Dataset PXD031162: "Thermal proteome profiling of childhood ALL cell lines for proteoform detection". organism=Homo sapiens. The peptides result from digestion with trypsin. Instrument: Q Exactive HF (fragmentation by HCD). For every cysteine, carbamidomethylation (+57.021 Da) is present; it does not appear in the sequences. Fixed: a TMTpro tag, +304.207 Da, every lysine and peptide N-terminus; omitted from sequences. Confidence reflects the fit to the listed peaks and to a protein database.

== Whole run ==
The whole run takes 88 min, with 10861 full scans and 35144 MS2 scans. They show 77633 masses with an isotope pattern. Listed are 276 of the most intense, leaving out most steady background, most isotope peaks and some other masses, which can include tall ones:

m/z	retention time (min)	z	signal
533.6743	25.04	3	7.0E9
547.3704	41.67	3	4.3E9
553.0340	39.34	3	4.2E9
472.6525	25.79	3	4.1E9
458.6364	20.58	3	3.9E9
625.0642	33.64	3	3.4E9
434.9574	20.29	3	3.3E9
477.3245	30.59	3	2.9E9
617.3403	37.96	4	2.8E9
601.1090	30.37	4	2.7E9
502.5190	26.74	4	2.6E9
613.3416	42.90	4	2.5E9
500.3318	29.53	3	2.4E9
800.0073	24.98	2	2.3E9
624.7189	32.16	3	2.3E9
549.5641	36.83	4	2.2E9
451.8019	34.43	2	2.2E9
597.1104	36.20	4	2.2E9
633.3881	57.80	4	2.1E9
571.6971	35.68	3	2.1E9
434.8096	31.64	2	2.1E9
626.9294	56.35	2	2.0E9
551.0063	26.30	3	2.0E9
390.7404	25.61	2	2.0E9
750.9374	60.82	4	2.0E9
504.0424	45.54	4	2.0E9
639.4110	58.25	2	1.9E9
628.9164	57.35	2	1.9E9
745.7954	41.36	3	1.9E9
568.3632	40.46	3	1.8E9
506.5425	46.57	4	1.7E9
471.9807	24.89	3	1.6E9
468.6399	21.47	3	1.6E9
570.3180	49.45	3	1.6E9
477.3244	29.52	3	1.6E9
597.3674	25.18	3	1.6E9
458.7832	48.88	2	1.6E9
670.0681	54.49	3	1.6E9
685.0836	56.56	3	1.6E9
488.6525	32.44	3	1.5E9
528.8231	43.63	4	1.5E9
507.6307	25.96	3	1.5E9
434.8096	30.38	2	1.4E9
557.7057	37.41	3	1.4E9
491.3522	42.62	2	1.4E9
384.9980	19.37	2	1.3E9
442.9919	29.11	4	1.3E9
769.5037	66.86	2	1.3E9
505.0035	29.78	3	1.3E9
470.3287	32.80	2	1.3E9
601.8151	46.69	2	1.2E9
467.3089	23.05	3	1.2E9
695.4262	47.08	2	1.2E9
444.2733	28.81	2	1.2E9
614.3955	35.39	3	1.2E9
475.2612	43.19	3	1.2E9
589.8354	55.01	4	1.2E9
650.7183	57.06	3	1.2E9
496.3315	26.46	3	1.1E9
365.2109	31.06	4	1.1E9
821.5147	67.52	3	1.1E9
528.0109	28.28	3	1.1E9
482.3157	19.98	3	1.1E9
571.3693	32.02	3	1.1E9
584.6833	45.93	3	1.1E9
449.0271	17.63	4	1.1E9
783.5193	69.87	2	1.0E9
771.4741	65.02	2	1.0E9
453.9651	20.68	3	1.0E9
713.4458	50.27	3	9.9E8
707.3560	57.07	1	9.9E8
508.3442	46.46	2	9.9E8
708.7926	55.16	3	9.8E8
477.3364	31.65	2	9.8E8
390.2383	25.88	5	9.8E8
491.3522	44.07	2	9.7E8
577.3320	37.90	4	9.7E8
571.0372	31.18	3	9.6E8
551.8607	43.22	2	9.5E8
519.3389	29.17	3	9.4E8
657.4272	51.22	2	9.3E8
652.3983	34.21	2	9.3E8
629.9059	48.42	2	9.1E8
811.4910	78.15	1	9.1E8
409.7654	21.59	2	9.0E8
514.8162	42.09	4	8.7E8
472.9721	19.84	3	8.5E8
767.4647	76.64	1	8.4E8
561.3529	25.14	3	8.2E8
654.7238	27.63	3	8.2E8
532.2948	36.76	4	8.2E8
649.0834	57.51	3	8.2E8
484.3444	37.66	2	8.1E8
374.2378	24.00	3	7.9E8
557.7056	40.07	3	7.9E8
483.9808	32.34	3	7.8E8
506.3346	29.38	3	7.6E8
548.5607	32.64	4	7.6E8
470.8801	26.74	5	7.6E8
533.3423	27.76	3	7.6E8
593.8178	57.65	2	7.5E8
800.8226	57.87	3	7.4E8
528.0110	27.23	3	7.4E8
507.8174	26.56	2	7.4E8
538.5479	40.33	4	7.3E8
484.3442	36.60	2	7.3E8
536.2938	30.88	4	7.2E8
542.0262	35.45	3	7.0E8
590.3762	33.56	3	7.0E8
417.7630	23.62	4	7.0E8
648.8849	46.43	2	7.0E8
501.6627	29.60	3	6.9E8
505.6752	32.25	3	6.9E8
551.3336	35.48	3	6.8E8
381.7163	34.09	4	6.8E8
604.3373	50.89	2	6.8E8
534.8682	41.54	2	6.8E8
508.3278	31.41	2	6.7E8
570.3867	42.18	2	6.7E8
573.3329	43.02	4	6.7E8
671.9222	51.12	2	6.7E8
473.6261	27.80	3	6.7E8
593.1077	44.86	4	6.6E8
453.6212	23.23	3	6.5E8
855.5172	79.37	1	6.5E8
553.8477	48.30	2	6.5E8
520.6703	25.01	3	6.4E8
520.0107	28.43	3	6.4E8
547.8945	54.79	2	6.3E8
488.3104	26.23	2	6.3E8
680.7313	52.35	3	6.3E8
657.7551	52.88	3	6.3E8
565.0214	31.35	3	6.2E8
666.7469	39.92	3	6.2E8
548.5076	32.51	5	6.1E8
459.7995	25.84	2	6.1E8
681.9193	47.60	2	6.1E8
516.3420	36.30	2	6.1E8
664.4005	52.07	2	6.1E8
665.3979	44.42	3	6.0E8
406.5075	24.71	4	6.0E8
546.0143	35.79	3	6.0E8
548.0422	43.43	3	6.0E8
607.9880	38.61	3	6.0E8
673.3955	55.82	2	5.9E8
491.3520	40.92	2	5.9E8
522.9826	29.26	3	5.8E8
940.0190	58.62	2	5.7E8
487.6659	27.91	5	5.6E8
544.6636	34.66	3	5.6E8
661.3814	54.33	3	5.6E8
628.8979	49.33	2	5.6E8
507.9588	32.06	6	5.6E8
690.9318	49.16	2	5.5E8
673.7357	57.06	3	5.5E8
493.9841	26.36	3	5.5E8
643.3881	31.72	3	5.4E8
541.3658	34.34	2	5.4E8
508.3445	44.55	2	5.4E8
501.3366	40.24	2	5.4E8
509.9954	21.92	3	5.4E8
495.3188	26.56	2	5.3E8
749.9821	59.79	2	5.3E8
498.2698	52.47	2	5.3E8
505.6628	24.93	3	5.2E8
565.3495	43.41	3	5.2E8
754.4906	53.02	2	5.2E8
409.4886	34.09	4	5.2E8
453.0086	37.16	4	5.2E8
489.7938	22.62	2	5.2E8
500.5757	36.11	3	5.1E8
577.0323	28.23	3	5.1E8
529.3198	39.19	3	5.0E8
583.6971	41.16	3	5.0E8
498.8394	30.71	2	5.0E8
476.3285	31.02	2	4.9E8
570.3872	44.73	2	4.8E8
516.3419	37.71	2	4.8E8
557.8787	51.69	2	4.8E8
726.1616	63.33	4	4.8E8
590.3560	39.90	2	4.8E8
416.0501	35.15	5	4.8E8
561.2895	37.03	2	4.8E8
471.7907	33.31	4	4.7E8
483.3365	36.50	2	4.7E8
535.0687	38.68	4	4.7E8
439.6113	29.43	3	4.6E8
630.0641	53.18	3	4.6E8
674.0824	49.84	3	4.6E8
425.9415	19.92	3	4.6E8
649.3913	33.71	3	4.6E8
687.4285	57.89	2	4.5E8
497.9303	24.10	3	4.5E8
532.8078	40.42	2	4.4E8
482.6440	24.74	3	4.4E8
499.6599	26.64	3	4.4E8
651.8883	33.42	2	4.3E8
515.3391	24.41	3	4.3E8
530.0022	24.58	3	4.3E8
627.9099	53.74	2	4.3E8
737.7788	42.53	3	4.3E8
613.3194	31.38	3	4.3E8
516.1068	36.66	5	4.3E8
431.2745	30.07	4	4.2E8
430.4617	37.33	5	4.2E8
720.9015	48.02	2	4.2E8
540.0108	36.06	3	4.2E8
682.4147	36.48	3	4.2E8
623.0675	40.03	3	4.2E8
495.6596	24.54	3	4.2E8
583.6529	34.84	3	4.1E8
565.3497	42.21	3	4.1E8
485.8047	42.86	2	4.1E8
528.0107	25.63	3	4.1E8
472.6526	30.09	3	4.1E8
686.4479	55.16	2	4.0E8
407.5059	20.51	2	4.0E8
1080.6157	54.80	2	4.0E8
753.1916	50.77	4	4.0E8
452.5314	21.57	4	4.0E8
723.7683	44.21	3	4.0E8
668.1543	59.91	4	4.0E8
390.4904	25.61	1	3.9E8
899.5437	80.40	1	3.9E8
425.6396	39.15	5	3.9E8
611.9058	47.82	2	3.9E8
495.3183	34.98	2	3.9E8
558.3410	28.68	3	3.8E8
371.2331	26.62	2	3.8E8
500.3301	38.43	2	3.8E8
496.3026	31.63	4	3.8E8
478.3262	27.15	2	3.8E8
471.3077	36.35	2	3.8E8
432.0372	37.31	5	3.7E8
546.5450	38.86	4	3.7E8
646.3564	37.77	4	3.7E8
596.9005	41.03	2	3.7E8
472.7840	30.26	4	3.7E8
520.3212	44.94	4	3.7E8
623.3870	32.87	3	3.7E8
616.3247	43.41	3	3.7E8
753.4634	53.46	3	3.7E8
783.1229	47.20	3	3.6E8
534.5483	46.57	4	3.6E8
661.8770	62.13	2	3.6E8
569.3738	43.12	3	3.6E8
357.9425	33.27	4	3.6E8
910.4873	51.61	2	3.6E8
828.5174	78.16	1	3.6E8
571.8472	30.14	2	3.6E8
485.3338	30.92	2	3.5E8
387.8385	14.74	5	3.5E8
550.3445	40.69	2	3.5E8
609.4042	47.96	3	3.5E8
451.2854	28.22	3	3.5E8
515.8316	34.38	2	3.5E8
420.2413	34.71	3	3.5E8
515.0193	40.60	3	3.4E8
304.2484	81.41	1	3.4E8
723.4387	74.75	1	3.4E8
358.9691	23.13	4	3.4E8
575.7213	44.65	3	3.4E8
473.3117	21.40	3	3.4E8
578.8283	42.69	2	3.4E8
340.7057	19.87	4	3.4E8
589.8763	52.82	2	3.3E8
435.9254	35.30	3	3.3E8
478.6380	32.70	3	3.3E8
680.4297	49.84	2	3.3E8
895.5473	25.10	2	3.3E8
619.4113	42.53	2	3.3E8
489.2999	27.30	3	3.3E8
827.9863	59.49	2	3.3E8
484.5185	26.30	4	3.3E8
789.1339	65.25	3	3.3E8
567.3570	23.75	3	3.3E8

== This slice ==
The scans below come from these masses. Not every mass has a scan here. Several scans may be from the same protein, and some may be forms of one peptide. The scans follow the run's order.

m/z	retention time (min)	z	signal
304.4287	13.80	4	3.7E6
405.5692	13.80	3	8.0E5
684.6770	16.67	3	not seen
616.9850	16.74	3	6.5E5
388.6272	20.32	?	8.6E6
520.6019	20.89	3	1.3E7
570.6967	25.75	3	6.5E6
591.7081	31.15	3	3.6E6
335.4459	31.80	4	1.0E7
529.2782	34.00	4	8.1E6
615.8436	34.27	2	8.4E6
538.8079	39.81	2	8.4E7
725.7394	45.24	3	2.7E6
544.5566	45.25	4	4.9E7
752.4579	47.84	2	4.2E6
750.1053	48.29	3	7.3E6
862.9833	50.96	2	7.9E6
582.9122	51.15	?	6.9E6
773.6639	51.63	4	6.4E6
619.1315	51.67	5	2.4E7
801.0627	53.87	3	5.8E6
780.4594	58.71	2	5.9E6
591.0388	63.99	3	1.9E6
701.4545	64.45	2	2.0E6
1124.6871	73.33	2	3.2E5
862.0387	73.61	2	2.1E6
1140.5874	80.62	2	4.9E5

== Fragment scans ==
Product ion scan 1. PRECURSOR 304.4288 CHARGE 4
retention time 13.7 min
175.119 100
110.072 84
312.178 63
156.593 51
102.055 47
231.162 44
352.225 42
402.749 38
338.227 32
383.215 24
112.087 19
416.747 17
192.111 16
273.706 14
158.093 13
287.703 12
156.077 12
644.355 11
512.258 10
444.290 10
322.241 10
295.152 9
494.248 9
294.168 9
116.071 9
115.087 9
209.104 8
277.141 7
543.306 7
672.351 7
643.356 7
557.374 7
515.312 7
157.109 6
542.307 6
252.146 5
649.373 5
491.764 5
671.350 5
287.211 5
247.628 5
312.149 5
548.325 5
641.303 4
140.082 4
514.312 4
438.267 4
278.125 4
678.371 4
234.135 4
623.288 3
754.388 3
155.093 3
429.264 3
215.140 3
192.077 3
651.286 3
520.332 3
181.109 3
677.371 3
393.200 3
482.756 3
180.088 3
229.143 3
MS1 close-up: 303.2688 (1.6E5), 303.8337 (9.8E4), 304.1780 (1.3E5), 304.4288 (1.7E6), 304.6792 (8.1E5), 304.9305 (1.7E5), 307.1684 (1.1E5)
Ion assignments:
y1 +R: 175.119
y2 +H: 312.178
y2++: 156.593
y3 +A: 383.215
y3++: 192.111
y4 +E: 512.258
y5 +E: 641.303
y6 +L: 754.388
b1++ +R: 231.162
b2++ +L: 287.703
b3++ +E: 352.225
b4++ +E: 416.747
y1-H2O: 157.109
y1-NH3: 158.093
y2-H2O: 294.168
y2-NH3: 295.152
y4-H2O: 494.248
y4-H2O++: 247.628
y5-H2O: 623.288
y5-H2O++: 312.149
b2-NH3: 557.374
internal AH-CO: 181.109
internal AH: 209.104
imm E: 102.055
imm H: 110.072
imm R-NH3: 112.087
First choice: RLEEAHR (prob. 0.99)
Protein: Spectrin beta chain, non-erythrocytic 1 (SPTBN1, Q01082)

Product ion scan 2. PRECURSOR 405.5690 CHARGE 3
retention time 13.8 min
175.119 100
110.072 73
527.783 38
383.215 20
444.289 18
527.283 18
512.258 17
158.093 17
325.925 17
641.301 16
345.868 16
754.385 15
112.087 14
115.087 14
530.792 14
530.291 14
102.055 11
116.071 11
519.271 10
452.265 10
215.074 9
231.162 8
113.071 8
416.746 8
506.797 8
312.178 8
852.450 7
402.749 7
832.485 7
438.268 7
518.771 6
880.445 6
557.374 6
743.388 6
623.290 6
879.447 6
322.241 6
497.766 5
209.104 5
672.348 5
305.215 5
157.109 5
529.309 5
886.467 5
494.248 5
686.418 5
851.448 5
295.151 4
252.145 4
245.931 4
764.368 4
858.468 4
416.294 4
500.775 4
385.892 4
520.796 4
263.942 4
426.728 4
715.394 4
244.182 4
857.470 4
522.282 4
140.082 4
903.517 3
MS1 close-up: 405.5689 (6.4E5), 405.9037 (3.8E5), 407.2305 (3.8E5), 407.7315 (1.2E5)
The same neutral mass as scan 1, in a different charge state and at about the same time. The peaks in common include scan 1's b1++, b4++, y1, y2, y3, y4, y5 and y6.
Ion assignments:
y1 +R: 175.119
y2 +H: 312.178
y3 +A: 383.215
y4 +E: 512.258
y5 +E: 641.301
y6 +L: 754.385
b1++ +R: 231.162
b4 +LEE: 832.485
b4++: 416.746
b5 +A: 903.517
b5++: 452.265
b6++ +H: 520.796
y1-H2O: 157.109
y1-NH3: 158.093
y2-NH3: 295.151
y4-H2O: 494.248
y5-H2O: 623.290
b2-NH3: 557.374
b3-NH3: 686.418
internal AH: 209.104
imm E: 102.055
imm H: 110.072
imm R-NH3: 112.087
intact tag: 305.215
First choice: RLEEAHR (prob. 0.99)
Protein: Spectrin beta chain, non-erythrocytic 1 (SPTBN1, Q01082)

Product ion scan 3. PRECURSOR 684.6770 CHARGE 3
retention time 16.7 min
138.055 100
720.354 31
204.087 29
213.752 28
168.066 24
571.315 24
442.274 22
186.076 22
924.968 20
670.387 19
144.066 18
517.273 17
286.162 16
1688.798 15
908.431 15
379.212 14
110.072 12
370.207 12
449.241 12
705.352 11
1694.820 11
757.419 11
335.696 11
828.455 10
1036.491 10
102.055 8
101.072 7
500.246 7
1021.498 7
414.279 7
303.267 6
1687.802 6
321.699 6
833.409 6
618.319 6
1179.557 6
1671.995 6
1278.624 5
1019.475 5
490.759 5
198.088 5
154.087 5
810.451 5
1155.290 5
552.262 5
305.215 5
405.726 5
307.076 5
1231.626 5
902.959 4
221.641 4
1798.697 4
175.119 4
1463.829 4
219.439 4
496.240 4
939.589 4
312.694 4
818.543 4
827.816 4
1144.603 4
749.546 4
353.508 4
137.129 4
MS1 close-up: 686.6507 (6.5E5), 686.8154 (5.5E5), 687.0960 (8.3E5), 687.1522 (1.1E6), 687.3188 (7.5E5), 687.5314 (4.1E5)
Ion assignments:
y1 +R: 175.119
y5: 517.273
y6 +T: 618.319
y7 +S: 705.352
y8 +Q: 833.409
y10 +ST: 1021.498
y12 +SA: 1179.557
y13 +V: 1278.624
b1 +H: 442.274
b1++: 221.641
b2 +E: 571.315
b2++: 286.162
b3 +V: 670.387
b3++: 335.696
b4 +S: 757.419
b4++: 379.212
b5 +A: 828.455
b8 +STQ: 1144.603
b9 +S: 1231.626
y5-NH3: 500.246
b4-H2O++: 370.207
b5-H2O: 810.451
b5-H2O++: 405.726
b6-H2O++: 449.241
a1: 414.279
ox HexNAc fragment: 138.055
ox HexNAc fragment: 144.066
ox HexNAc-2H2O: 168.066
ox HexNAc-H2O: 186.076
ox HexNAc: 204.087
Y0++: 924.968
imm Q: 101.072
imm E: 102.055
imm H: 110.072
intact tag: 305.215
First choice: HEVSASTQSTPASSR with O-linked sugar of composition HexNAc1 (+203.079 Da); the site is not settled (prob. 0.90)
Protein: Spectrin beta chain, non-erythrocytic 1 (SPTBN1, Q01082)

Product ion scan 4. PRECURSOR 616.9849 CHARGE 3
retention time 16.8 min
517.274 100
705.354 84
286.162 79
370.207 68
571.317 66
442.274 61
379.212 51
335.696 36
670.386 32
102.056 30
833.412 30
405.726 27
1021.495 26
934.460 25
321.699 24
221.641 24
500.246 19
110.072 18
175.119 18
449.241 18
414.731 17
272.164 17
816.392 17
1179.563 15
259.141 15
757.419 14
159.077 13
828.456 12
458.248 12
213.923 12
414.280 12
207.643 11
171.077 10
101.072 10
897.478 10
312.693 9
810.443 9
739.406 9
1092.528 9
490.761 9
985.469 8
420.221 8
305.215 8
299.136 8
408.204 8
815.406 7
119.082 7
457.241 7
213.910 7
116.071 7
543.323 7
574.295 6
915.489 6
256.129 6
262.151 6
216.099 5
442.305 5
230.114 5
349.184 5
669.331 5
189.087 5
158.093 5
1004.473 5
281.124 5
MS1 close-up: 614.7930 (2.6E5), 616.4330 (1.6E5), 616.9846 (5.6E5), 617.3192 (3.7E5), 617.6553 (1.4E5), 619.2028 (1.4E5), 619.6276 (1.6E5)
Ion assignments:
y1 +R: 175.119
y2 +S: 262.151
y3 +S: 349.184
y4 +A: 420.221
y5 +P: 517.274
y5++: 259.141
y7 +ST: 705.354
y8 +Q: 833.412
y9 +T: 934.460
y10 +S: 1021.495
y11 +A: 1092.528
y12 +S: 1179.563
b1 +H: 442.274
b1++: 221.641
b2 +E: 571.317
b2++: 286.162
b3 +V: 670.386
b3++: 335.696
b4 +S: 757.419
b4++: 379.212
b5 +A: 828.456
b5++: 414.731
b6 +S: 915.489
b6++: 458.248
y1-NH3: 158.093
y5-NH3: 500.246
y8-H2O: 815.406
y8-NH3: 816.392
y8-H2O++: 408.204
y10-NH3: 1004.473
b4-H2O: 739.406
b4-H2O++: 370.207
b5-H2O: 810.443
b5-H2O++: 405.726
b6-H2O: 897.478
b6-H2O++: 449.241
a1: 414.280
a2: 543.323
internal SA: 159.077
internal ST-H2O: 171.077
internal ST: 189.087
internal QS: 216.099
internal TQ: 230.114
internal PAS: 256.129
imm Q: 101.072
imm E: 102.056
imm H: 110.072
intact tag: 305.215
First choice: HEVSASTQSTPASSR (prob. 0.99)
Protein: Spectrin beta chain, non-erythrocytic 1 (SPTBN1, Q01082)

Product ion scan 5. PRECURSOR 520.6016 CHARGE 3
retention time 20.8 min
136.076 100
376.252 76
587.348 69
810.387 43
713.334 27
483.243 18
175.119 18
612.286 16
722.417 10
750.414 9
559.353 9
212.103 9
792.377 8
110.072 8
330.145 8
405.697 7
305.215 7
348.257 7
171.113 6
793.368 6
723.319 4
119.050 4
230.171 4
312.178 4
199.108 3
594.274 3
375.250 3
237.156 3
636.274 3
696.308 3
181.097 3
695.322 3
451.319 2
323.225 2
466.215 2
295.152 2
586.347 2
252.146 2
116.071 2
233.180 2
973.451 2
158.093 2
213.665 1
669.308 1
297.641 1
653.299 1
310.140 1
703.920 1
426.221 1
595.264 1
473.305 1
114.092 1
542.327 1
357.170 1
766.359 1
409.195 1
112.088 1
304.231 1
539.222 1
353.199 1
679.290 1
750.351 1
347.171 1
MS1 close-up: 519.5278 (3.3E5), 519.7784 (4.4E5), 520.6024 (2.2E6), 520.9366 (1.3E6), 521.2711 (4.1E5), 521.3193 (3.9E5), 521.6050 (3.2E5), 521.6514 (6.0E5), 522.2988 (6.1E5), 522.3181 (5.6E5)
Ion assignments:
y1 +R: 175.119
y2 +H: 312.178
y3 +N: 426.221
y4 +G: 483.243
y5 +E: 612.286
y6 +T: 713.334
y6++: 357.170
y7 +P: 810.387
y7++: 405.697
y8 +Y: 973.451
b1 +A: 376.252
b2 +P: 473.305
b3 +N: 587.348
b4 +Y: 750.414
y1-NH3: 158.093
y2-NH3: 295.152
y3-NH3: 409.195
y4-NH3: 466.215
y5-H2O: 594.274
y5-NH3: 595.264
y5-H2O++: 297.641
y6-H2O: 695.322
y6-NH3: 696.308
y7-H2O: 792.377
y7-NH3: 793.368
a1: 348.257
a3: 559.353
a4: 722.417
internal PT-CO: 171.113
internal PT-H2O: 181.097
internal PT: 199.108
internal PN: 212.103
internal PTEGNH: 636.274
imm H: 110.072
imm R-NH3: 112.088
imm Y: 136.076
intact tag: 305.215
First choice: APNYPTEGNHR (prob. 0.99)
Protein: NIF3-like protein 1 (NIF3L1, Q9GZT8)

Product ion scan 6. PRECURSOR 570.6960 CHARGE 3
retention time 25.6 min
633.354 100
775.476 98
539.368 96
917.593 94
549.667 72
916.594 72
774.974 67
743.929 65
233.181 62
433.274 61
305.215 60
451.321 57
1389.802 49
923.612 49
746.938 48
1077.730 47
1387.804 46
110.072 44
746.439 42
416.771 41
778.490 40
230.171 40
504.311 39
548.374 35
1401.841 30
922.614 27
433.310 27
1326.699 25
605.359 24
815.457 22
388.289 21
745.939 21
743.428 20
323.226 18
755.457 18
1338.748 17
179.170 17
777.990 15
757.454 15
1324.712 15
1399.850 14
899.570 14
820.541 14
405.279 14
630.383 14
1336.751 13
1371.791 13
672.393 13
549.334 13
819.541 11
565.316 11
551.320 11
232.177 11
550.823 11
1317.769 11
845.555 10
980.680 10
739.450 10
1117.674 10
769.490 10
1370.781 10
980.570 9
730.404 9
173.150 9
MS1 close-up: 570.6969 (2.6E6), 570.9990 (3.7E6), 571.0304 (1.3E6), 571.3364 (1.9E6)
Ion assignments:
y1 +K: 451.321
y3 +PK: 980.680
y4 +P: 1077.730
y4++: 539.368
b1 +Q: 433.274
b2 +A: 504.311
b3 +E: 633.354
b4 +P: 730.404
b6++ +PK: 630.383
y1-H2O: 433.310
a1: 405.279
a3: 605.359
intact tag: 305.215
First choice: QAEPPKK (prob. 0.98)
Protein: Zinc finger CCCH domain-containing protein 18 (ZC3H18, Q86VM9)

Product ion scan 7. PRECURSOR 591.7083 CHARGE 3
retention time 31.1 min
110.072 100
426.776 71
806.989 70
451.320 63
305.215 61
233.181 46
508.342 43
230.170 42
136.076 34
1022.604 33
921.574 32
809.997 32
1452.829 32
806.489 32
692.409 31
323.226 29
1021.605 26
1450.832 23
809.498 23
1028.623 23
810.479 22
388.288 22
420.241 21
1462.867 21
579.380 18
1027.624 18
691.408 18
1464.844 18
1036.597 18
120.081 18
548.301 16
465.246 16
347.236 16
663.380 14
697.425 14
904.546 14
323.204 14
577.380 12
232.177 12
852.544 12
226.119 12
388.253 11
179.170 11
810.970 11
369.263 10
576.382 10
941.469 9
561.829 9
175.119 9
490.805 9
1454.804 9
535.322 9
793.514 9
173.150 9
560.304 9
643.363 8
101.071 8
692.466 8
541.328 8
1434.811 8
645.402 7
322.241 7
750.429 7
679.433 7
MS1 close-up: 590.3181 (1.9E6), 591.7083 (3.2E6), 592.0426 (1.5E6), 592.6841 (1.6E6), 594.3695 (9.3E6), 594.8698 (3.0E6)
Ion assignments:
y1 +K: 451.320
y2 +Q: 579.380
y3 +L: 692.466
y4 +T: 793.514
y5 +Q: 921.574
y6 +N(+0.98): 1036.597
b1++ +K: 369.263
b2 +N(+0.98): 852.544
b2++: 426.776
b3++ +Q: 490.805
b4++ +T: 541.328
y4-H2O++: 388.253
y5-NH3: 904.546
imm Q: 101.071
intact tag: 305.215
First choice: KN(+0.98)QTLQK (prob. 0.99)
Protein: Spectrin beta chain, non-erythrocytic 1 (SPTBN1, Q01082) (or a close relative)

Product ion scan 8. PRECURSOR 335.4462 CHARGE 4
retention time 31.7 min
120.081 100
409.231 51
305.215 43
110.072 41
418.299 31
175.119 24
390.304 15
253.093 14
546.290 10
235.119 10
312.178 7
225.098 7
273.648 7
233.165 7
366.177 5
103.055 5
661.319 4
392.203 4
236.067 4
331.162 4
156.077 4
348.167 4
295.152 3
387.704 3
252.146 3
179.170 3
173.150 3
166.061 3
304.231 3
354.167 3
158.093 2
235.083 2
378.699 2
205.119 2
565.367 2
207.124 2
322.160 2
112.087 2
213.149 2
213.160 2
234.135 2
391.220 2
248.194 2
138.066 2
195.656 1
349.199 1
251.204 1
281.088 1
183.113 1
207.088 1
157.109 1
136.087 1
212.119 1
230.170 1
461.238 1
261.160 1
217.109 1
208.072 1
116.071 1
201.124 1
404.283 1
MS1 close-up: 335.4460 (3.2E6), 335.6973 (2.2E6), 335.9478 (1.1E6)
Ion assignments:
y1 +R: 175.119
y2 +H: 312.178
y3 +P: 409.231
y3++: 205.119
y4 +H: 546.290
y4++: 273.648
y5 +D: 661.319
y5++: 331.162
y6++ +L: 387.704
y7++ +F: 461.238
b1 +L: 418.299
b2 +F: 565.367
y1-H2O: 157.109
y1-NH3: 158.093
y2-NH3: 295.152
y3-H2O: 391.220
y3-NH3: 392.203
y5-H2O++: 322.160
y6-H2O++: 378.699
a1: 390.304
internal HP-CO: 207.124
internal DH-CO: 225.098
internal FL-CO: 233.165
internal HP: 235.119
internal DH: 253.093
internal FL: 261.160
internal LDH: 366.177
imm H: 110.072
imm R-NH3: 112.087
imm F: 120.081
intact tag: 305.215
First choice: LFLDHPHR (prob. 0.99)
Protein: Stalled ribosome sensor GCN1 (GCN1, Q92616)

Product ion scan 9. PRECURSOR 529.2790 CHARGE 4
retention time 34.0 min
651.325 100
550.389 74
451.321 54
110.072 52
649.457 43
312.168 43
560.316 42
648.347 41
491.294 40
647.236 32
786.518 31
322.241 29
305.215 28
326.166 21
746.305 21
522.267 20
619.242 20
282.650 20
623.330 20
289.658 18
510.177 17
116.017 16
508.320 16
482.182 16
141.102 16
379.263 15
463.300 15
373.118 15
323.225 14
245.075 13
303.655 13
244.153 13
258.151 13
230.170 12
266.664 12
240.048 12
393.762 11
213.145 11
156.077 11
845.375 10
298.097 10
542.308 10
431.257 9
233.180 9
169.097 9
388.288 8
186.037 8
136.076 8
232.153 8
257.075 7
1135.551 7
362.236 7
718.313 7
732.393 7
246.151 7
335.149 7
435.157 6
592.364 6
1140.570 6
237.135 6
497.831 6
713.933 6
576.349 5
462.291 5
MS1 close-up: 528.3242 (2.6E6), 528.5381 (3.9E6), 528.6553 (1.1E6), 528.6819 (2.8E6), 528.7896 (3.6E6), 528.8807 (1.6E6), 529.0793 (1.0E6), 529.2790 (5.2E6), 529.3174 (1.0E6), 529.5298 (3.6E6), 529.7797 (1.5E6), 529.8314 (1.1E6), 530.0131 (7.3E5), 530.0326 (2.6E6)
Ion assignments:
y1 +K: 451.321
y2 +V: 550.389
y3 +V: 649.457
y4 +H: 786.518
y4++: 393.762
y5++ +H: 462.291
y6++ +C: 542.308
y8++ +PD: 648.347
y10++ +PA: 732.393
b1 +W: 491.294
b2 +C: 651.325
a1: 463.300
a2: 623.330
internal PA-CO: 141.102
internal PA: 169.097
internal HV: 237.135
internal CH: 298.097
internal PDC: 373.118
internal CHH: 435.157
internal PDCH: 510.177
internal PDCHH: 647.236
internal PDCHHV: 746.305
imm H: 110.072
intact tag: 305.215
First choice: WCPAPDCHHVVK (prob. 0.99)
Protein: E3 ubiquitin-protein ligase ARIH1 (ARIH1, Q9Y4X5)

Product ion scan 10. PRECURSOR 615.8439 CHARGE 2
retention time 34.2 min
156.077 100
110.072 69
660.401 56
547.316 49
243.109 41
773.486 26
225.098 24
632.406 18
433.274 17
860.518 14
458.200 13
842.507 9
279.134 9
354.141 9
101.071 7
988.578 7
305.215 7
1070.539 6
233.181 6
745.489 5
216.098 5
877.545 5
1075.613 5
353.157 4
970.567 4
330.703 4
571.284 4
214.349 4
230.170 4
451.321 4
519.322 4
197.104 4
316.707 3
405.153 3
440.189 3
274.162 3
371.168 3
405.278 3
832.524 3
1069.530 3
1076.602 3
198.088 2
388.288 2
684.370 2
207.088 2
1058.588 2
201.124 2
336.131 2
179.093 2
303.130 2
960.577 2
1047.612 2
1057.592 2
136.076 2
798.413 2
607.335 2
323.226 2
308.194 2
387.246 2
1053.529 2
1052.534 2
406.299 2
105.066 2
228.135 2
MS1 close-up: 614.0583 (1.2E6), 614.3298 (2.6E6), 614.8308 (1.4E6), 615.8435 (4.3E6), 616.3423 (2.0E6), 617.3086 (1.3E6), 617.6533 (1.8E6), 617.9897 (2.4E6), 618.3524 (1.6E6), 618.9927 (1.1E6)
Ion assignments:
y1 +H: 156.077
y2 +S: 243.109
y3 +Q: 371.168
y4 +S: 458.200
y5 +L: 571.284
y6 +L: 684.370
y7 +N: 798.413
b1 +Q: 433.274
b2 +N: 547.316
b3 +L: 660.401
b4 +L: 773.486
b5 +S: 860.518
b6 +Q: 988.578
b7 +S: 1075.613
y2-H2O: 225.098
y3-H2O: 353.157
y3-NH3: 354.141
y4-H2O: 440.189
b5-H2O: 842.507
b6-H2O: 970.567
b7-H2O: 1057.592
b7-NH3: 1058.588
a1: 405.278
a2: 519.322
a3: 632.406
a4: 745.489
a5: 832.524
a6: 960.577
a7: 1047.612
parent-NH3++: 607.335
internal SQ-H2O: 198.088
internal LS: 201.124
internal SQ: 216.098
internal NL: 228.135
internal SQS: 303.130
imm Q: 101.071
imm H: 110.072
intact tag: 305.215
First choice: QNLLSQSH (prob. 0.99)
Protein: Spectrin beta chain, non-erythrocytic 1 (SPTBN1, Q01082)

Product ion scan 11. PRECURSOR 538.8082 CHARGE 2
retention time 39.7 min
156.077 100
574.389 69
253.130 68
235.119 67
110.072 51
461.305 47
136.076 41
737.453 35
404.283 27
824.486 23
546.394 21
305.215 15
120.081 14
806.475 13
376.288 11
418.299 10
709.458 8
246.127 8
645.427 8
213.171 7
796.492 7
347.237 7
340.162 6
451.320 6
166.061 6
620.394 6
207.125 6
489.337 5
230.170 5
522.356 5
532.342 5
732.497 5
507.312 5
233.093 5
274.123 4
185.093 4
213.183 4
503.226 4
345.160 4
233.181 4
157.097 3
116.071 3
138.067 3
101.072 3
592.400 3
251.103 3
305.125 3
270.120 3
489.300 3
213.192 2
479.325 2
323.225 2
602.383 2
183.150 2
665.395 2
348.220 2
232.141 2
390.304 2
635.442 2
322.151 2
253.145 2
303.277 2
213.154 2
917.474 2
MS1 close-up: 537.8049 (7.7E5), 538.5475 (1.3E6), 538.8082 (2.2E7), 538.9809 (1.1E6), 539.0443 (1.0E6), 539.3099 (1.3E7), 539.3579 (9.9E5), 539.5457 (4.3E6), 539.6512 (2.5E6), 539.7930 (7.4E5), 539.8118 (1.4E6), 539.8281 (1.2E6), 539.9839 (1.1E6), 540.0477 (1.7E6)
Ion assignments:
y1 +H: 156.077
y2 +P: 253.130
y3 +S: 340.162
y4 +Y: 503.226
b1 +V: 404.283
b2 +G: 461.305
b3 +I: 574.389
b4 +Y: 737.453
b5 +S: 824.486
y1-H2O: 138.067
y2-H2O: 235.119
y3-H2O: 322.151
b5-H2O: 806.475
a1: 376.288
a3: 546.394
a4: 709.458
a5: 796.492
internal SP-CO: 157.097
internal SP: 185.093
internal YS-H2O: 233.093
internal YS: 251.103
imm H: 110.072
imm Y: 136.076
intact tag: 305.215
First choice: VGIYSPH (prob. 0.99)
Protein: NIF3-like protein 1 (NIF3L1, Q9GZT8)

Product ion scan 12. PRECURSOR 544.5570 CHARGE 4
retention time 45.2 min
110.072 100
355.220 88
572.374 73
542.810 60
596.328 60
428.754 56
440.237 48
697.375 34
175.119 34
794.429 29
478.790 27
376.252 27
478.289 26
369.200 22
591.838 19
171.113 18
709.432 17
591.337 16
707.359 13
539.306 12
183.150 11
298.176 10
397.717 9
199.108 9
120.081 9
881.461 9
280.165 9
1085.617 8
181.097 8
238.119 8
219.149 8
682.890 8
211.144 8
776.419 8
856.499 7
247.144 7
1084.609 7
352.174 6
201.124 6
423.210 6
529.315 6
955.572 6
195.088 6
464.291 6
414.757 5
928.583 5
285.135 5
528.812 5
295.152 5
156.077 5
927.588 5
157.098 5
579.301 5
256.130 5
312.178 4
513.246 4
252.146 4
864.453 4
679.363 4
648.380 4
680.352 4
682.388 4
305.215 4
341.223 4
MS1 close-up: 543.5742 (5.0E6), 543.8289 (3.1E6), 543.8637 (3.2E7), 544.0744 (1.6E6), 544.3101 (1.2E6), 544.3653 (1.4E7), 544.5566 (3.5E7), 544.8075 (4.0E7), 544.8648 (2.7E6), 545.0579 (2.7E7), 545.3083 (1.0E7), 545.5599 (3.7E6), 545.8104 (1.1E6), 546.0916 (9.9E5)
Ion assignments:
y1 +R: 175.119
y2 +H: 312.178
y3 +G: 369.200
y4 +A: 440.237
y5 +V: 539.306
y6 +G: 596.328
y7 +T: 697.375
y8 +P: 794.429
y8++: 397.717
y9 +S: 881.461
b1 +A: 376.252
b3 +PV: 572.374
b4 +H: 709.432
b4++: 355.220
b5 +F: 856.499
b5++: 428.754
b6 +V: 955.572
b6++: 478.289
b7 +E: 1084.609
b7++: 542.810
b8++ +P: 591.337
y2-NH3: 295.152
y3-NH3: 352.174
y4-NH3: 423.210
y6-NH3: 579.301
y7-H2O: 679.363
y7-NH3: 680.352
y8-H2O: 776.419
b10-H2O++: 682.388
internal GV: 157.098
internal VA: 171.113
internal PT-H2O: 181.097
internal PL-CO: 183.150
internal GH: 195.088
internal PT: 199.108
internal LS: 201.124
internal PL: 211.144
internal FV-CO: 219.149
internal PTG-H2O: 238.119
internal FV: 247.144
internal PTG: 256.130
internal PLS-H2O: 280.165
internal HF: 285.135
internal PLS: 298.176
internal HFVE: 513.246
imm H: 110.072
imm F: 120.081
intact tag: 305.215
b6++ 13C: 478.790
b8++ 13C: 591.838
b7 13C: 1085.617
First choice: APVHFVEPLSPTGVAGHR (prob. 0.99)
Protein: Calmodulin-regulated spectrin-associated protein 1 (CAMSAP1, Q5T5Y3)

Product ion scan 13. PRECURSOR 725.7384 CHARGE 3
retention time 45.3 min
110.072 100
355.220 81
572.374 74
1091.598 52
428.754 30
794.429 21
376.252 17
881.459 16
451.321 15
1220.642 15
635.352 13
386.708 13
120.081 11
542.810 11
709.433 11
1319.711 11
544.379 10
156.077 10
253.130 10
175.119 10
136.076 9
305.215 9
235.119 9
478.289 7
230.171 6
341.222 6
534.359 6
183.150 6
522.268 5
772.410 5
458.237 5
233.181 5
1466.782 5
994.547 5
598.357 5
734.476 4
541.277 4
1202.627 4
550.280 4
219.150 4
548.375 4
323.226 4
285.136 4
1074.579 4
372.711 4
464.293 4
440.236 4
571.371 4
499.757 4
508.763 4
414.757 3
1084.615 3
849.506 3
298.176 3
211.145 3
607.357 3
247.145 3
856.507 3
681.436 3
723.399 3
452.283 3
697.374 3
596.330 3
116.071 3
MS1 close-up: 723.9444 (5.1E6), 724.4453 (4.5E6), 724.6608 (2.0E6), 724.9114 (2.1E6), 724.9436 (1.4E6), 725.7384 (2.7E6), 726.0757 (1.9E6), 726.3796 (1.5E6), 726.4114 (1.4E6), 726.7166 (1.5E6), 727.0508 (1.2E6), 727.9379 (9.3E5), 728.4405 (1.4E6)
The same neutral mass as scan 12, in a different charge state and at about the same time. Shared peaks include scan 12's b7, b7++, y1, y4, y6, y7, y8 and y9.
Ion assignments:
y1 +R: 175.119
y4 +AGH: 440.236
y6 +GV: 596.330
y7 +T: 697.374
y8 +P: 794.429
y9 +S: 881.459
y10 +L: 994.547
y11 +P: 1091.598
y12 +E: 1220.642
y13 +V: 1319.711
y14 +F: 1466.782
b1 +A: 376.252
b3 +PV: 572.374
b4 +H: 709.433
b4++: 355.220
b5 +F: 856.507
b5++: 428.754
b6++ +V: 478.289
b7 +E: 1084.615
b7++: 542.810
y11-NH3: 1074.579
y12-H2O: 1202.627
a3: 544.379
a4: 681.436
internal PL-CO: 183.150
internal PL: 211.145
internal FV-CO: 219.150
internal FV: 247.145
internal HF: 285.136
internal PLS: 298.176
imm H: 110.072
imm F: 120.081
intact tag: 305.215
First choice: APVHFVEPLSPTGVAGHR (prob. 0.99)
Protein: Calmodulin-regulated spectrin-associated protein 1 (CAMSAP1, Q5T5Y3)

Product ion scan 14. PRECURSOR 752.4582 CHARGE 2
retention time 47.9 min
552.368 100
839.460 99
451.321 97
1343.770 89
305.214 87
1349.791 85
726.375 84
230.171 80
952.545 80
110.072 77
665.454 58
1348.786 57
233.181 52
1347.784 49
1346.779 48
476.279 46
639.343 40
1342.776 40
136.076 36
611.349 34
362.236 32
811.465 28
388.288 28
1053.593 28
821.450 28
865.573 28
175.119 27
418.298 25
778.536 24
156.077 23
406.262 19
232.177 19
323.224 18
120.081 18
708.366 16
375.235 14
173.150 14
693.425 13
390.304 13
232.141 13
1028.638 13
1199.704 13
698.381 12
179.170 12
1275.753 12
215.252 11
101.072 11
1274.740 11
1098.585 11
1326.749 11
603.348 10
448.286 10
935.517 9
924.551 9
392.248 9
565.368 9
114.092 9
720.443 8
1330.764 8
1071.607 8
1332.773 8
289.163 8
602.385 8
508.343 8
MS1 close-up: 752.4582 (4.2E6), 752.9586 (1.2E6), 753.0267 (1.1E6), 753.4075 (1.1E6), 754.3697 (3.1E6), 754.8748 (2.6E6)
Ion assignments:
y1 +K: 451.321
y2 +T: 552.368
y3 +I: 665.454
y4 +L: 778.536
y5 +S: 865.573
y6 +Y: 1028.638
b1 +G: 362.236
b2 +N: 476.279
b3 +Y: 639.343
b4 +S: 726.375
b5 +L: 839.460
b6 +I: 952.545
b7 +T: 1053.593
b4-H2O: 708.366
b5-H2O: 821.450
b6-NH3: 935.517
a2: 448.286
a3: 611.349
a4: 698.381
a5: 811.465
a6: 924.551
imm Y: 136.076
intact tag: 305.214
First choice: GNYSLITK (prob. 0.99)
Protein: Zinc finger CCCH domain-containing protein 18 (ZC3H18, Q86VM9)

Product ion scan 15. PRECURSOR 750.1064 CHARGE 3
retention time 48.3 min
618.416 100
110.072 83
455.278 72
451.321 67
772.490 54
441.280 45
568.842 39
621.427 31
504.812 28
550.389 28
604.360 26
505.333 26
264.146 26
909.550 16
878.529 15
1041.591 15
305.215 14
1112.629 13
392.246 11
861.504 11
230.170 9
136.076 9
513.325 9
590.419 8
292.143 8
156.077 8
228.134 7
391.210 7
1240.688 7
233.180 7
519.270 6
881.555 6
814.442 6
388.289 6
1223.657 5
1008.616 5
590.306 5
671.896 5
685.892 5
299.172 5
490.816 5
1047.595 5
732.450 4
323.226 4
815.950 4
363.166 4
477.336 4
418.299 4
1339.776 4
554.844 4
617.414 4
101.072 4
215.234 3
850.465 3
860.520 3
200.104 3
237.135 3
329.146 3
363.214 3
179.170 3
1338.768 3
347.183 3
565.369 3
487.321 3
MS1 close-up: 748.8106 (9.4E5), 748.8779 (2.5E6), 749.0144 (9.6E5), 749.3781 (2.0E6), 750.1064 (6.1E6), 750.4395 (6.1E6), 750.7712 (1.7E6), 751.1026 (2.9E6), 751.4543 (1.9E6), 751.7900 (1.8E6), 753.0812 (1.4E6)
Ion assignments:
y1 +K: 451.321
y2 +V: 550.389
y3 +A: 621.427
y5 +QE: 878.529
y6 +Y: 1041.591
y7 +A: 1112.629
y8 +Q: 1240.688
y12++: 815.950
b1 +S: 392.246
b2 +L: 505.333
b3 +L: 618.416
b5 +PG: 772.490
b6 +H: 909.550
b6++: 455.278
b7 +V: 1008.616
b7++: 504.812
b8++ +Q: 568.842
b9++ +A: 604.360
b10++ +Y: 685.892
b12++ +QE: 814.442
y5-H2O: 860.520
y5-NH3: 861.504
y8-NH3: 1223.657
b2-H2O: 487.321
a2: 477.336
a3: 590.419
a6: 881.555
internal QA: 200.104
internal VQ: 228.134
internal HV: 237.135
internal PGH: 292.143
internal VQA: 299.172
internal QEA: 329.146
internal QAY: 363.166
internal PGHV: 391.210
internal PGHVQ: 519.270
internal PGHVQA: 590.306
imm Q: 101.072
imm H: 110.072
imm Y: 136.076
intact tag: 305.215
First choice: SLLPGHVQAYQEAVK (prob. 0.99)
Protein: Adenosine deaminase (ADA, P00813)

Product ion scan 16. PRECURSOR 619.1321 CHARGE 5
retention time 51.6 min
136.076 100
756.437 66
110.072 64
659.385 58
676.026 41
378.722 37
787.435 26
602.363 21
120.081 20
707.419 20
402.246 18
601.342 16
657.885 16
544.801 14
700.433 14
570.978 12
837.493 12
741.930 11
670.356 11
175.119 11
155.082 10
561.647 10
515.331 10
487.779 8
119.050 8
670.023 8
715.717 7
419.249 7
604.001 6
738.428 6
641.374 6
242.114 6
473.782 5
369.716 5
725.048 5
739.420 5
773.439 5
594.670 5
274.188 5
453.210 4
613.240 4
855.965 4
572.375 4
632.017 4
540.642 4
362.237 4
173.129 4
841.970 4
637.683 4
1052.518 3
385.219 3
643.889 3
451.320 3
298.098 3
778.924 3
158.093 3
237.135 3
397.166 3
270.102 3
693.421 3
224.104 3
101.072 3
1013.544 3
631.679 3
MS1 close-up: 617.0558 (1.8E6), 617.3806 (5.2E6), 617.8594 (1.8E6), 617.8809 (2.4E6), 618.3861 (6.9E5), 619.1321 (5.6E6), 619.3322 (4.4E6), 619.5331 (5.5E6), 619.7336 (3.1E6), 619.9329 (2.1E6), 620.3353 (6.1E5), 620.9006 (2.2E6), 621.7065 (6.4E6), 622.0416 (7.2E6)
Ion assignments:
y1 +R: 175.119
y2 +V: 274.188
y3 +Q: 402.246
y4 +I: 515.331
y5 +S: 602.363
y6 +G: 659.385
y7 +P: 756.437
y7++: 378.722
b1 +G: 362.237
b3 +PL: 572.375
b4 +Q: 700.433
b5 +H: 837.493
b5++: 419.249
b6++ +H: 487.779
b7++ +N: 544.801
b8++ +L: 601.342
b9++ +L: 657.885
b10++ +V: 707.419
b11++ +C: 787.435
b12++ +H: 855.965
b12+++: 570.978
b13+++ +V: 604.001
b14+++ +T: 637.683
b15++ +D: 1013.544
b15+++: 676.026
b16+++ +F: 725.048
y1-NH3: 158.093
y3-NH3: 385.219
y6-H2O: 641.374
y7-H2O: 738.428
y7-H2O++: 369.716
b11-NH3++: 778.924
internal PG: 155.082
internal PGS-H2O: 224.104
internal HV: 237.135
internal PGS: 242.114
internal CH-CO: 270.102
internal CH: 298.098
internal VCH: 397.166
internal HVTD: 453.210
imm Q: 101.072
imm H: 110.072
imm F: 120.081
imm Y: 136.076
First choice: GPLQHHNLLVCHVTDFYPGSIQVR (prob. 0.99)
Protein: HLA class II histocompatibility antigen, DP beta 1 chain (HLA-DPB1, P04440)

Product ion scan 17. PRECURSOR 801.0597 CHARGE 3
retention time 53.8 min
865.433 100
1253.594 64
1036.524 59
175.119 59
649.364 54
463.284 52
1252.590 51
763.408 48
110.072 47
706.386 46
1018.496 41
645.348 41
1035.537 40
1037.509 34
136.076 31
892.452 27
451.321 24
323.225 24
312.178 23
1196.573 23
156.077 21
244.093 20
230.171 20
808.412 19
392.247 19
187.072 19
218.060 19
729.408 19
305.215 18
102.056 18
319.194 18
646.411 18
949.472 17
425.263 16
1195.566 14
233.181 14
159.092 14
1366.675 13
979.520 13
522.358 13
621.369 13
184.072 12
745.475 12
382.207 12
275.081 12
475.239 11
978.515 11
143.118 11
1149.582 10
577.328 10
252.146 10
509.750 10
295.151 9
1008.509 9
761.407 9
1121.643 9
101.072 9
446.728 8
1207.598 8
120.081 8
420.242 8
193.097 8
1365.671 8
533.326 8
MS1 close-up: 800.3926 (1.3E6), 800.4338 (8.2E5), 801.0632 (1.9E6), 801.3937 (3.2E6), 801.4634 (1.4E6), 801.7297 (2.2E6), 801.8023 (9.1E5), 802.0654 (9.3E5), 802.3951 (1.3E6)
Ion assignments:
y1 +R: 175.119
y2 +H: 312.178
y3 +L: 425.263
y5 +GY: 645.348
y6 +Y: 808.412
y7 +G: 865.433
y8 +I: 978.515
y9 +G: 1035.537
y10 +C: 1195.566
y11 +G: 1252.590
y12 +L: 1365.671
b1 +S: 392.247
b2 +A: 463.284
b3 +W: 649.364
b4 +G: 706.386
b5 +G: 763.408
b6 +E: 892.452
b7 +G: 949.472
b9 +SL: 1149.582
y2-NH3: 295.151
b8-H2O: 1018.496
a3: 621.369
internal GE: 187.072
internal GC: 218.060
internal GGE: 244.093
internal GCG: 275.081
imm E: 102.056
imm H: 110.072
imm Y: 136.076
imm W: 159.092
intact tag: 305.215
y8 13C: 979.520
y11 13C: 1253.594
First choice: SAWGGEGSLGCGIGYGYLHR (prob. 0.99)
Protein: Golgi reassembly-stacking protein 2 (GORASP2, Q9H8Y8)

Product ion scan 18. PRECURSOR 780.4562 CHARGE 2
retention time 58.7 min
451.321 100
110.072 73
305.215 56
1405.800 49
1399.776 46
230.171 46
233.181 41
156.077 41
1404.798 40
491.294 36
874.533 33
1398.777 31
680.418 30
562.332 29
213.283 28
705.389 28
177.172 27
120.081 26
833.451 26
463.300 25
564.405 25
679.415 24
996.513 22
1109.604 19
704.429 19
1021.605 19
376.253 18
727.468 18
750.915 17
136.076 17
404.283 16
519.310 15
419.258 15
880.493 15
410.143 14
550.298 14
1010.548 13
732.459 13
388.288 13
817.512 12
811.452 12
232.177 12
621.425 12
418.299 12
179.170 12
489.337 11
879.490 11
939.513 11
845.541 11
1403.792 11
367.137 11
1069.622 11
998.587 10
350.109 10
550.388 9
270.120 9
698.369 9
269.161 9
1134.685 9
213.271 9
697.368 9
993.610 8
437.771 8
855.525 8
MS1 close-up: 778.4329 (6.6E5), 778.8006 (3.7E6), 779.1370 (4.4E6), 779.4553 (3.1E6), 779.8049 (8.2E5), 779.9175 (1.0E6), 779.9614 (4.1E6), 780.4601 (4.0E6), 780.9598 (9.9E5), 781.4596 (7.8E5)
Ion assignments:
y1 +K: 451.321
y2 +L: 564.405
y3 +Y: 727.468
y4 +Q: 855.525
y5 +E(+14.02): 998.587
y6 +A: 1069.622
b1 +W: 491.294
b2 +A: 562.332
b3 +E(+14.02): 705.389
b4 +Q: 833.451
b5 +Y: 996.513
b6 +L: 1109.604
a1: 463.300
imm Y: 136.076
intact tag: 305.215
First choice: WAE(+14.02)QYLK (prob. 0.90)
Protein: Endoplasmic reticulum resident protein 29 (ERP29, P30040)

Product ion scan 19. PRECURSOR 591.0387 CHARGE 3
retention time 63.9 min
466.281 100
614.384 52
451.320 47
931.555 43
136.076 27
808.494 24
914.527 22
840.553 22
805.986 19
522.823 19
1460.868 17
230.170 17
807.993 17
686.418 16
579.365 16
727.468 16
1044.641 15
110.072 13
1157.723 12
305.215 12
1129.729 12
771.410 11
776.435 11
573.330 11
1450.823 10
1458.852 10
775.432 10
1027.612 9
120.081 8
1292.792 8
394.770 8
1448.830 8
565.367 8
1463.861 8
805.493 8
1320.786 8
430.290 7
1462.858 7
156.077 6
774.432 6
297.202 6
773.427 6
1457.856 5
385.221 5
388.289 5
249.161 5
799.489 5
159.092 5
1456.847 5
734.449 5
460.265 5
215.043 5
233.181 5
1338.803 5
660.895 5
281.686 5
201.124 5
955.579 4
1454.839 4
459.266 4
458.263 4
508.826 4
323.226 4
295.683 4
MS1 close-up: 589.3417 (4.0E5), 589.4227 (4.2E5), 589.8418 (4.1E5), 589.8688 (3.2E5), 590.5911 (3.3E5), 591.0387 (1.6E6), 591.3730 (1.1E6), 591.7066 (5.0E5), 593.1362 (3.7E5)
Ion assignments:
y1 +K: 451.320
y2 +Y: 614.384
y3 +L: 727.468
y4 +L: 840.553
y5 +D: 955.579
b2++ +RE: 295.683
b5 +LLD: 931.555
b5++: 466.281
b6 +L: 1044.641
b6++: 522.823
b7 +L: 1157.723
b7++: 579.365
b8 +Y: 1320.786
b8++: 660.895
b2-NH3: 573.330
b3-NH3: 686.418
b5-NH3: 914.527
b6-NH3: 1027.612
a7: 1129.729
a8: 1292.792
imm Y: 136.076
intact tag: 305.215
First choice: RELLDLLYK (prob. 0.99)
Protein: Adenosine deaminase (ADA, P00813)

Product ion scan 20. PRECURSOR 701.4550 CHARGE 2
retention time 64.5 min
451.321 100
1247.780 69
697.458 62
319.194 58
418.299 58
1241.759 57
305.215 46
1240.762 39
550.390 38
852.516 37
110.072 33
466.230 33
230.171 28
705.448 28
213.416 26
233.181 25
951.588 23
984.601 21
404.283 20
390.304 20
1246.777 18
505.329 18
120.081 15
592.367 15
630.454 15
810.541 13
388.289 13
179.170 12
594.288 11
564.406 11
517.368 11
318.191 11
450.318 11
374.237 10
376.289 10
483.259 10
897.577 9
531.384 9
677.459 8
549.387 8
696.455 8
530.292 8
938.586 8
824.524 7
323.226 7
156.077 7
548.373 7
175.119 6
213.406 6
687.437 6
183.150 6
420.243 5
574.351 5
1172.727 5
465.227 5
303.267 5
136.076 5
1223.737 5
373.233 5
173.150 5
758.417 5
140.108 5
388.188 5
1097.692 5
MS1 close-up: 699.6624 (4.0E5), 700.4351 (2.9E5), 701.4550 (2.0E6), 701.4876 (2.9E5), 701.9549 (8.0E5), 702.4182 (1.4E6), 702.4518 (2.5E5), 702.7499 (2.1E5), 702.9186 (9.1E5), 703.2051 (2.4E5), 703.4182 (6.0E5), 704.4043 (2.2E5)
Ion assignments:
y1 +K: 451.321
y2 +V: 550.390
y3 +F: 697.458
y4 +L: 810.541
y5 +S: 897.577
y6 +S: 984.601
b1 +L: 418.299
b2 +S: 505.329
b3 +S: 592.367
b4 +L: 705.448
b5 +F: 852.516
b6 +V: 951.588
b3-H2O: 574.351
b4-H2O: 687.437
a1: 390.304
a5: 824.524
imm F: 120.081
intact tag: 305.215
First choice: LSSLFVK (prob. 0.99)
Protein: Stalled ribosome sensor GCN1 (GCN1, Q92616)

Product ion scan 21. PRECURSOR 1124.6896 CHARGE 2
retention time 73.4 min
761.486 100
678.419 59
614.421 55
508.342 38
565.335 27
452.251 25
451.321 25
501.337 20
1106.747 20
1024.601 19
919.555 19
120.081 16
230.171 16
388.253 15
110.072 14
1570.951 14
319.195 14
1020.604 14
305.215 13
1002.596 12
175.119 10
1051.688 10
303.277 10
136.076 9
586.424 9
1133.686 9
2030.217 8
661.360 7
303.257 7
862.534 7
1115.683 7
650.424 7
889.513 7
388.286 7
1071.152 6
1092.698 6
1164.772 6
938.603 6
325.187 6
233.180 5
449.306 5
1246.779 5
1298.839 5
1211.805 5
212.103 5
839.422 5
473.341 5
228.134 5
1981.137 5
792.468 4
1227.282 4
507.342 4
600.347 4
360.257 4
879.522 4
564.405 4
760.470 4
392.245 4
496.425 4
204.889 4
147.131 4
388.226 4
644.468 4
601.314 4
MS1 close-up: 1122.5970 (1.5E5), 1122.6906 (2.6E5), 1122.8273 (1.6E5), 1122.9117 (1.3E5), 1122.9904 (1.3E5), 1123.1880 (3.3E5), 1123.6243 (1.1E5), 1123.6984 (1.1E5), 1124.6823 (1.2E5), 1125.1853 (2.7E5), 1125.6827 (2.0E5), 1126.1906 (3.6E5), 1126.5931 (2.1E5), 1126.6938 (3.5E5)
Ion assignments:
y1 +K: 451.321
y2 +G: 508.342
y5 +PGV: 761.486
y6 +T: 862.534
y7 +G: 919.555
y8 +T: 1020.604
y9 +L: 1133.686
y10 +L: 1246.779
y13 +PNI: 1570.951
b1 +M(+15.99): 452.251
b2 +L: 565.335
b3 +L: 678.419
b5 +PN: 889.513
b6 +I: 1002.596
b7 +L: 1115.683
b2-CH4SO: 501.337
b3-CH4SO: 614.421
b6-CH4SO: 938.603
b7-CH4SO: 1051.688
b8-CH4SO: 1164.772
a3: 650.424
internal PN: 212.103
internal NI: 228.134
internal LPN: 325.187
intact tag: 305.215
First choice: M(+15.99)LLPNILLTGTPGVGK (prob. 0.99)
Protein: Adenylate kinase isoenzyme 6 (AK6, Q9Y3D8)

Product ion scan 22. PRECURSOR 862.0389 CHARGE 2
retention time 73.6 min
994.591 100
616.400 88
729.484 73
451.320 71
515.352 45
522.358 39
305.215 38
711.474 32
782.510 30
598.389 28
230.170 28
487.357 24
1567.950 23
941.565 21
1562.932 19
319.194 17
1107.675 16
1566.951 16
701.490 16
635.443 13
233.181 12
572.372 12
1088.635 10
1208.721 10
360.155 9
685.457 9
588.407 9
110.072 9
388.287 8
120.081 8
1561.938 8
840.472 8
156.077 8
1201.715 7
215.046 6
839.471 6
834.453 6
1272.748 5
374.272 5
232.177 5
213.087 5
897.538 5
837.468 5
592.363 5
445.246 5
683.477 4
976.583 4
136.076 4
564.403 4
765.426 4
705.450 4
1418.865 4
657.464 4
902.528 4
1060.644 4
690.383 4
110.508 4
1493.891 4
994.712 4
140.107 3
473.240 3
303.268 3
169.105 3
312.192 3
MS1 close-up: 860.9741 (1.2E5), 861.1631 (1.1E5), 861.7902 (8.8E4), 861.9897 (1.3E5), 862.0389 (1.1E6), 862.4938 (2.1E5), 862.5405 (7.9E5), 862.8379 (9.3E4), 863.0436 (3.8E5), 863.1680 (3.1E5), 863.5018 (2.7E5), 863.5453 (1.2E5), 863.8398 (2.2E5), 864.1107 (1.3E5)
Ion assignments:
y1 +K: 451.320
y2 +A: 522.358
y3 +L: 635.443
y4 +F: 782.510
y5 +D: 897.538
y6 +P: 994.591
y7 +L: 1107.675
y8 +T: 1208.721
b2 +PL: 515.352
b3 +T: 616.400
b4 +L: 729.484
b6 +PD: 941.565
b7 +F: 1088.635
b8 +L: 1201.715
b9 +A: 1272.748
y6-H2O: 976.583
b3-H2O: 598.389
b4-H2O: 711.474
a1: 374.272
a2: 487.357
a3: 588.407
a4: 701.490
a7: 1060.644
internal PD: 213.087
internal TLP: 312.192
internal PDF: 360.155
internal LPDF: 473.240
imm F: 120.081
intact tag: 305.215
First choice: PLTLPDFLAK (prob. 0.99)
Protein: Adenosine deaminase (ADA, P00813)

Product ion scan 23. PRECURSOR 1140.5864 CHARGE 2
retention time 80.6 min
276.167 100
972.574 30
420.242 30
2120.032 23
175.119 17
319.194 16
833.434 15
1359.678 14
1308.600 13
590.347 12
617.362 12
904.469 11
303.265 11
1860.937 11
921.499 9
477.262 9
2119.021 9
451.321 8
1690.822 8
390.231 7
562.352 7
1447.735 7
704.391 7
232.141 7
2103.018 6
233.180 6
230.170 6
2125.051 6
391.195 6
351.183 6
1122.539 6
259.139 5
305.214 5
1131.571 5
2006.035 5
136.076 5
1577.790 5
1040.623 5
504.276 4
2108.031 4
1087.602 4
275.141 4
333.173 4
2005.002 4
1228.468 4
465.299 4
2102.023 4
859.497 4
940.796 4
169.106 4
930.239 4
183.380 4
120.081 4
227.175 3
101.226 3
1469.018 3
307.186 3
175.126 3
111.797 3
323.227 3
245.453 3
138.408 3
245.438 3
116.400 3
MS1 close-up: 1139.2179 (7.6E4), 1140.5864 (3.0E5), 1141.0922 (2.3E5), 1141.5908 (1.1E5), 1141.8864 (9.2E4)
Ion assignments:
y1 +R: 175.119
y2 +T: 276.167
y3 +D: 391.195
y4 +I: 504.276
y5 +L: 617.362
y7 +LE: 859.497
y8 +L: 972.574
y9 +D: 1087.602
y12 +AW(+31.99)A: 1447.735
y14 +NE: 1690.822
y16 +GL: 1860.937
b1 +D: 420.242
b2 +G: 477.262
b3 +L: 590.347
b4 +N: 704.391
b5 +E: 833.434
b6 +A: 904.469
b7 +W(+31.99): 1122.539
b9 +AD: 1308.600
b15: 2005.002
y2-NH3: 259.139
y11-NH3: 1359.678
a3: 562.352
internal LL: 227.175
intact tag: 305.214
First choice: DGLNEAW(+31.99)ADLLELIDTR (prob. 0.90)
Protein: Spectrin beta chain, non-erythrocytic 1 (SPTBN1, Q01082)

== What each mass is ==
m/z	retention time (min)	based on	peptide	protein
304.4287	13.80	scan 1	RLEEAHR	SPTBN1
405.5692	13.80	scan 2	RLEEAHR	SPTBN1
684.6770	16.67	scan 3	HEVSASTQSTPASSR with O-linked sugar of composition HexNAc1 (+203.079 Da) (unlocalised)	SPTBN1
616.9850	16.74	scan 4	HEVSASTQSTPASSR	SPTBN1
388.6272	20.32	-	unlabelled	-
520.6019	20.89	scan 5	APNYPTEGNHR	NIF3L1
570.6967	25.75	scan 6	QAEPPKK	ZC3H18
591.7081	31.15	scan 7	KN(+0.98)QTLQK	SPTBN1 (or a close relative)
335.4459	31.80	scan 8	LFLDHPHR	GCN1
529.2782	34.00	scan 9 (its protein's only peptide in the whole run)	WCPAPDCHHVVK	ARIH1 (rests on one peptide)
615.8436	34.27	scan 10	QNLLSQSH	SPTBN1
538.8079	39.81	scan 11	VGIYSPH	NIF3L1
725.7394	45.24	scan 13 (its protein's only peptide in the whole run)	APVHFVEPLSPTGVAGHR	CAMSAP1 (rests on one peptide)
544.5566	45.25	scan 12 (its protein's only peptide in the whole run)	APVHFVEPLSPTGVAGHR	CAMSAP1 (rests on one peptide)
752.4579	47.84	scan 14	GNYSLITK	ZC3H18
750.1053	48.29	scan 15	SLLPGHVQAYQEAVK	ADA
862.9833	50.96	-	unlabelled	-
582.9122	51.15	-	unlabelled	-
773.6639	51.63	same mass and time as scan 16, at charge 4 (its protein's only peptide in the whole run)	GPLQHHNLLVCHVTDFYPGSIQVR	HLA-DPB1 (rests on one peptide)
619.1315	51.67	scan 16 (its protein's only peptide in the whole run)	GPLQHHNLLVCHVTDFYPGSIQVR	HLA-DPB1 (rests on one peptide)
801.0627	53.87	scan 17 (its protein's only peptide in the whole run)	SAWGGEGSLGCGIGYGYLHR	GORASP2 (rests on one peptide)
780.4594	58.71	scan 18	WAE(+14.02)QYLK	ERP29
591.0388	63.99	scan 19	RELLDLLYK	ADA
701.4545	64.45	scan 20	LSSLFVK	GCN1
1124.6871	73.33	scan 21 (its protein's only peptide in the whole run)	M(+15.99)LLPNILLTGTPGVGK	AK6 (rests on one peptide)
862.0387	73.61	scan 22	PLTLPDFLAK	ADA
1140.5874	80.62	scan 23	DGLNEAW(+31.99)ADLLELIDTR	SPTBN1

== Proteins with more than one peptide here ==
- Scans 1, 2, 3, 4, 7, 10 and 23: 5 peptides of Spectrin beta chain, non-erythrocytic 1 (SPTBN1, Q01082). These scans cover residues 1162-1169, 1526-1532, 1587-1593, 1781-1797 and 2311-2325 of its 2364 residues. 1 of the peptides could also come from a close relative.
- Scans 5 and 11: 2 peptides of NIF3-like protein 1 (NIF3L1, Q9GZT8). These scans cover residues 121-127 and 158-168 of its 377 residues.
- Scans 6 and 14: 2 peptides of Zinc finger CCCH domain-containing protein 18 (ZC3H18, Q86VM9). These scans cover residues 249-256 and 494-500 of its 953 residues.
- Scans 8 and 20: 2 peptides of Stalled ribosome sensor GCN1 (GCN1, Q92616). These scans cover residues 549-556 and 2551-2557 of its 2671 residues.
- Scans 15, 19 and 22: 3 peptides of Adenosine deaminase (ADA, P00813). These scans cover residues 55-64, 192-206 and 341-349 of its 363 residues.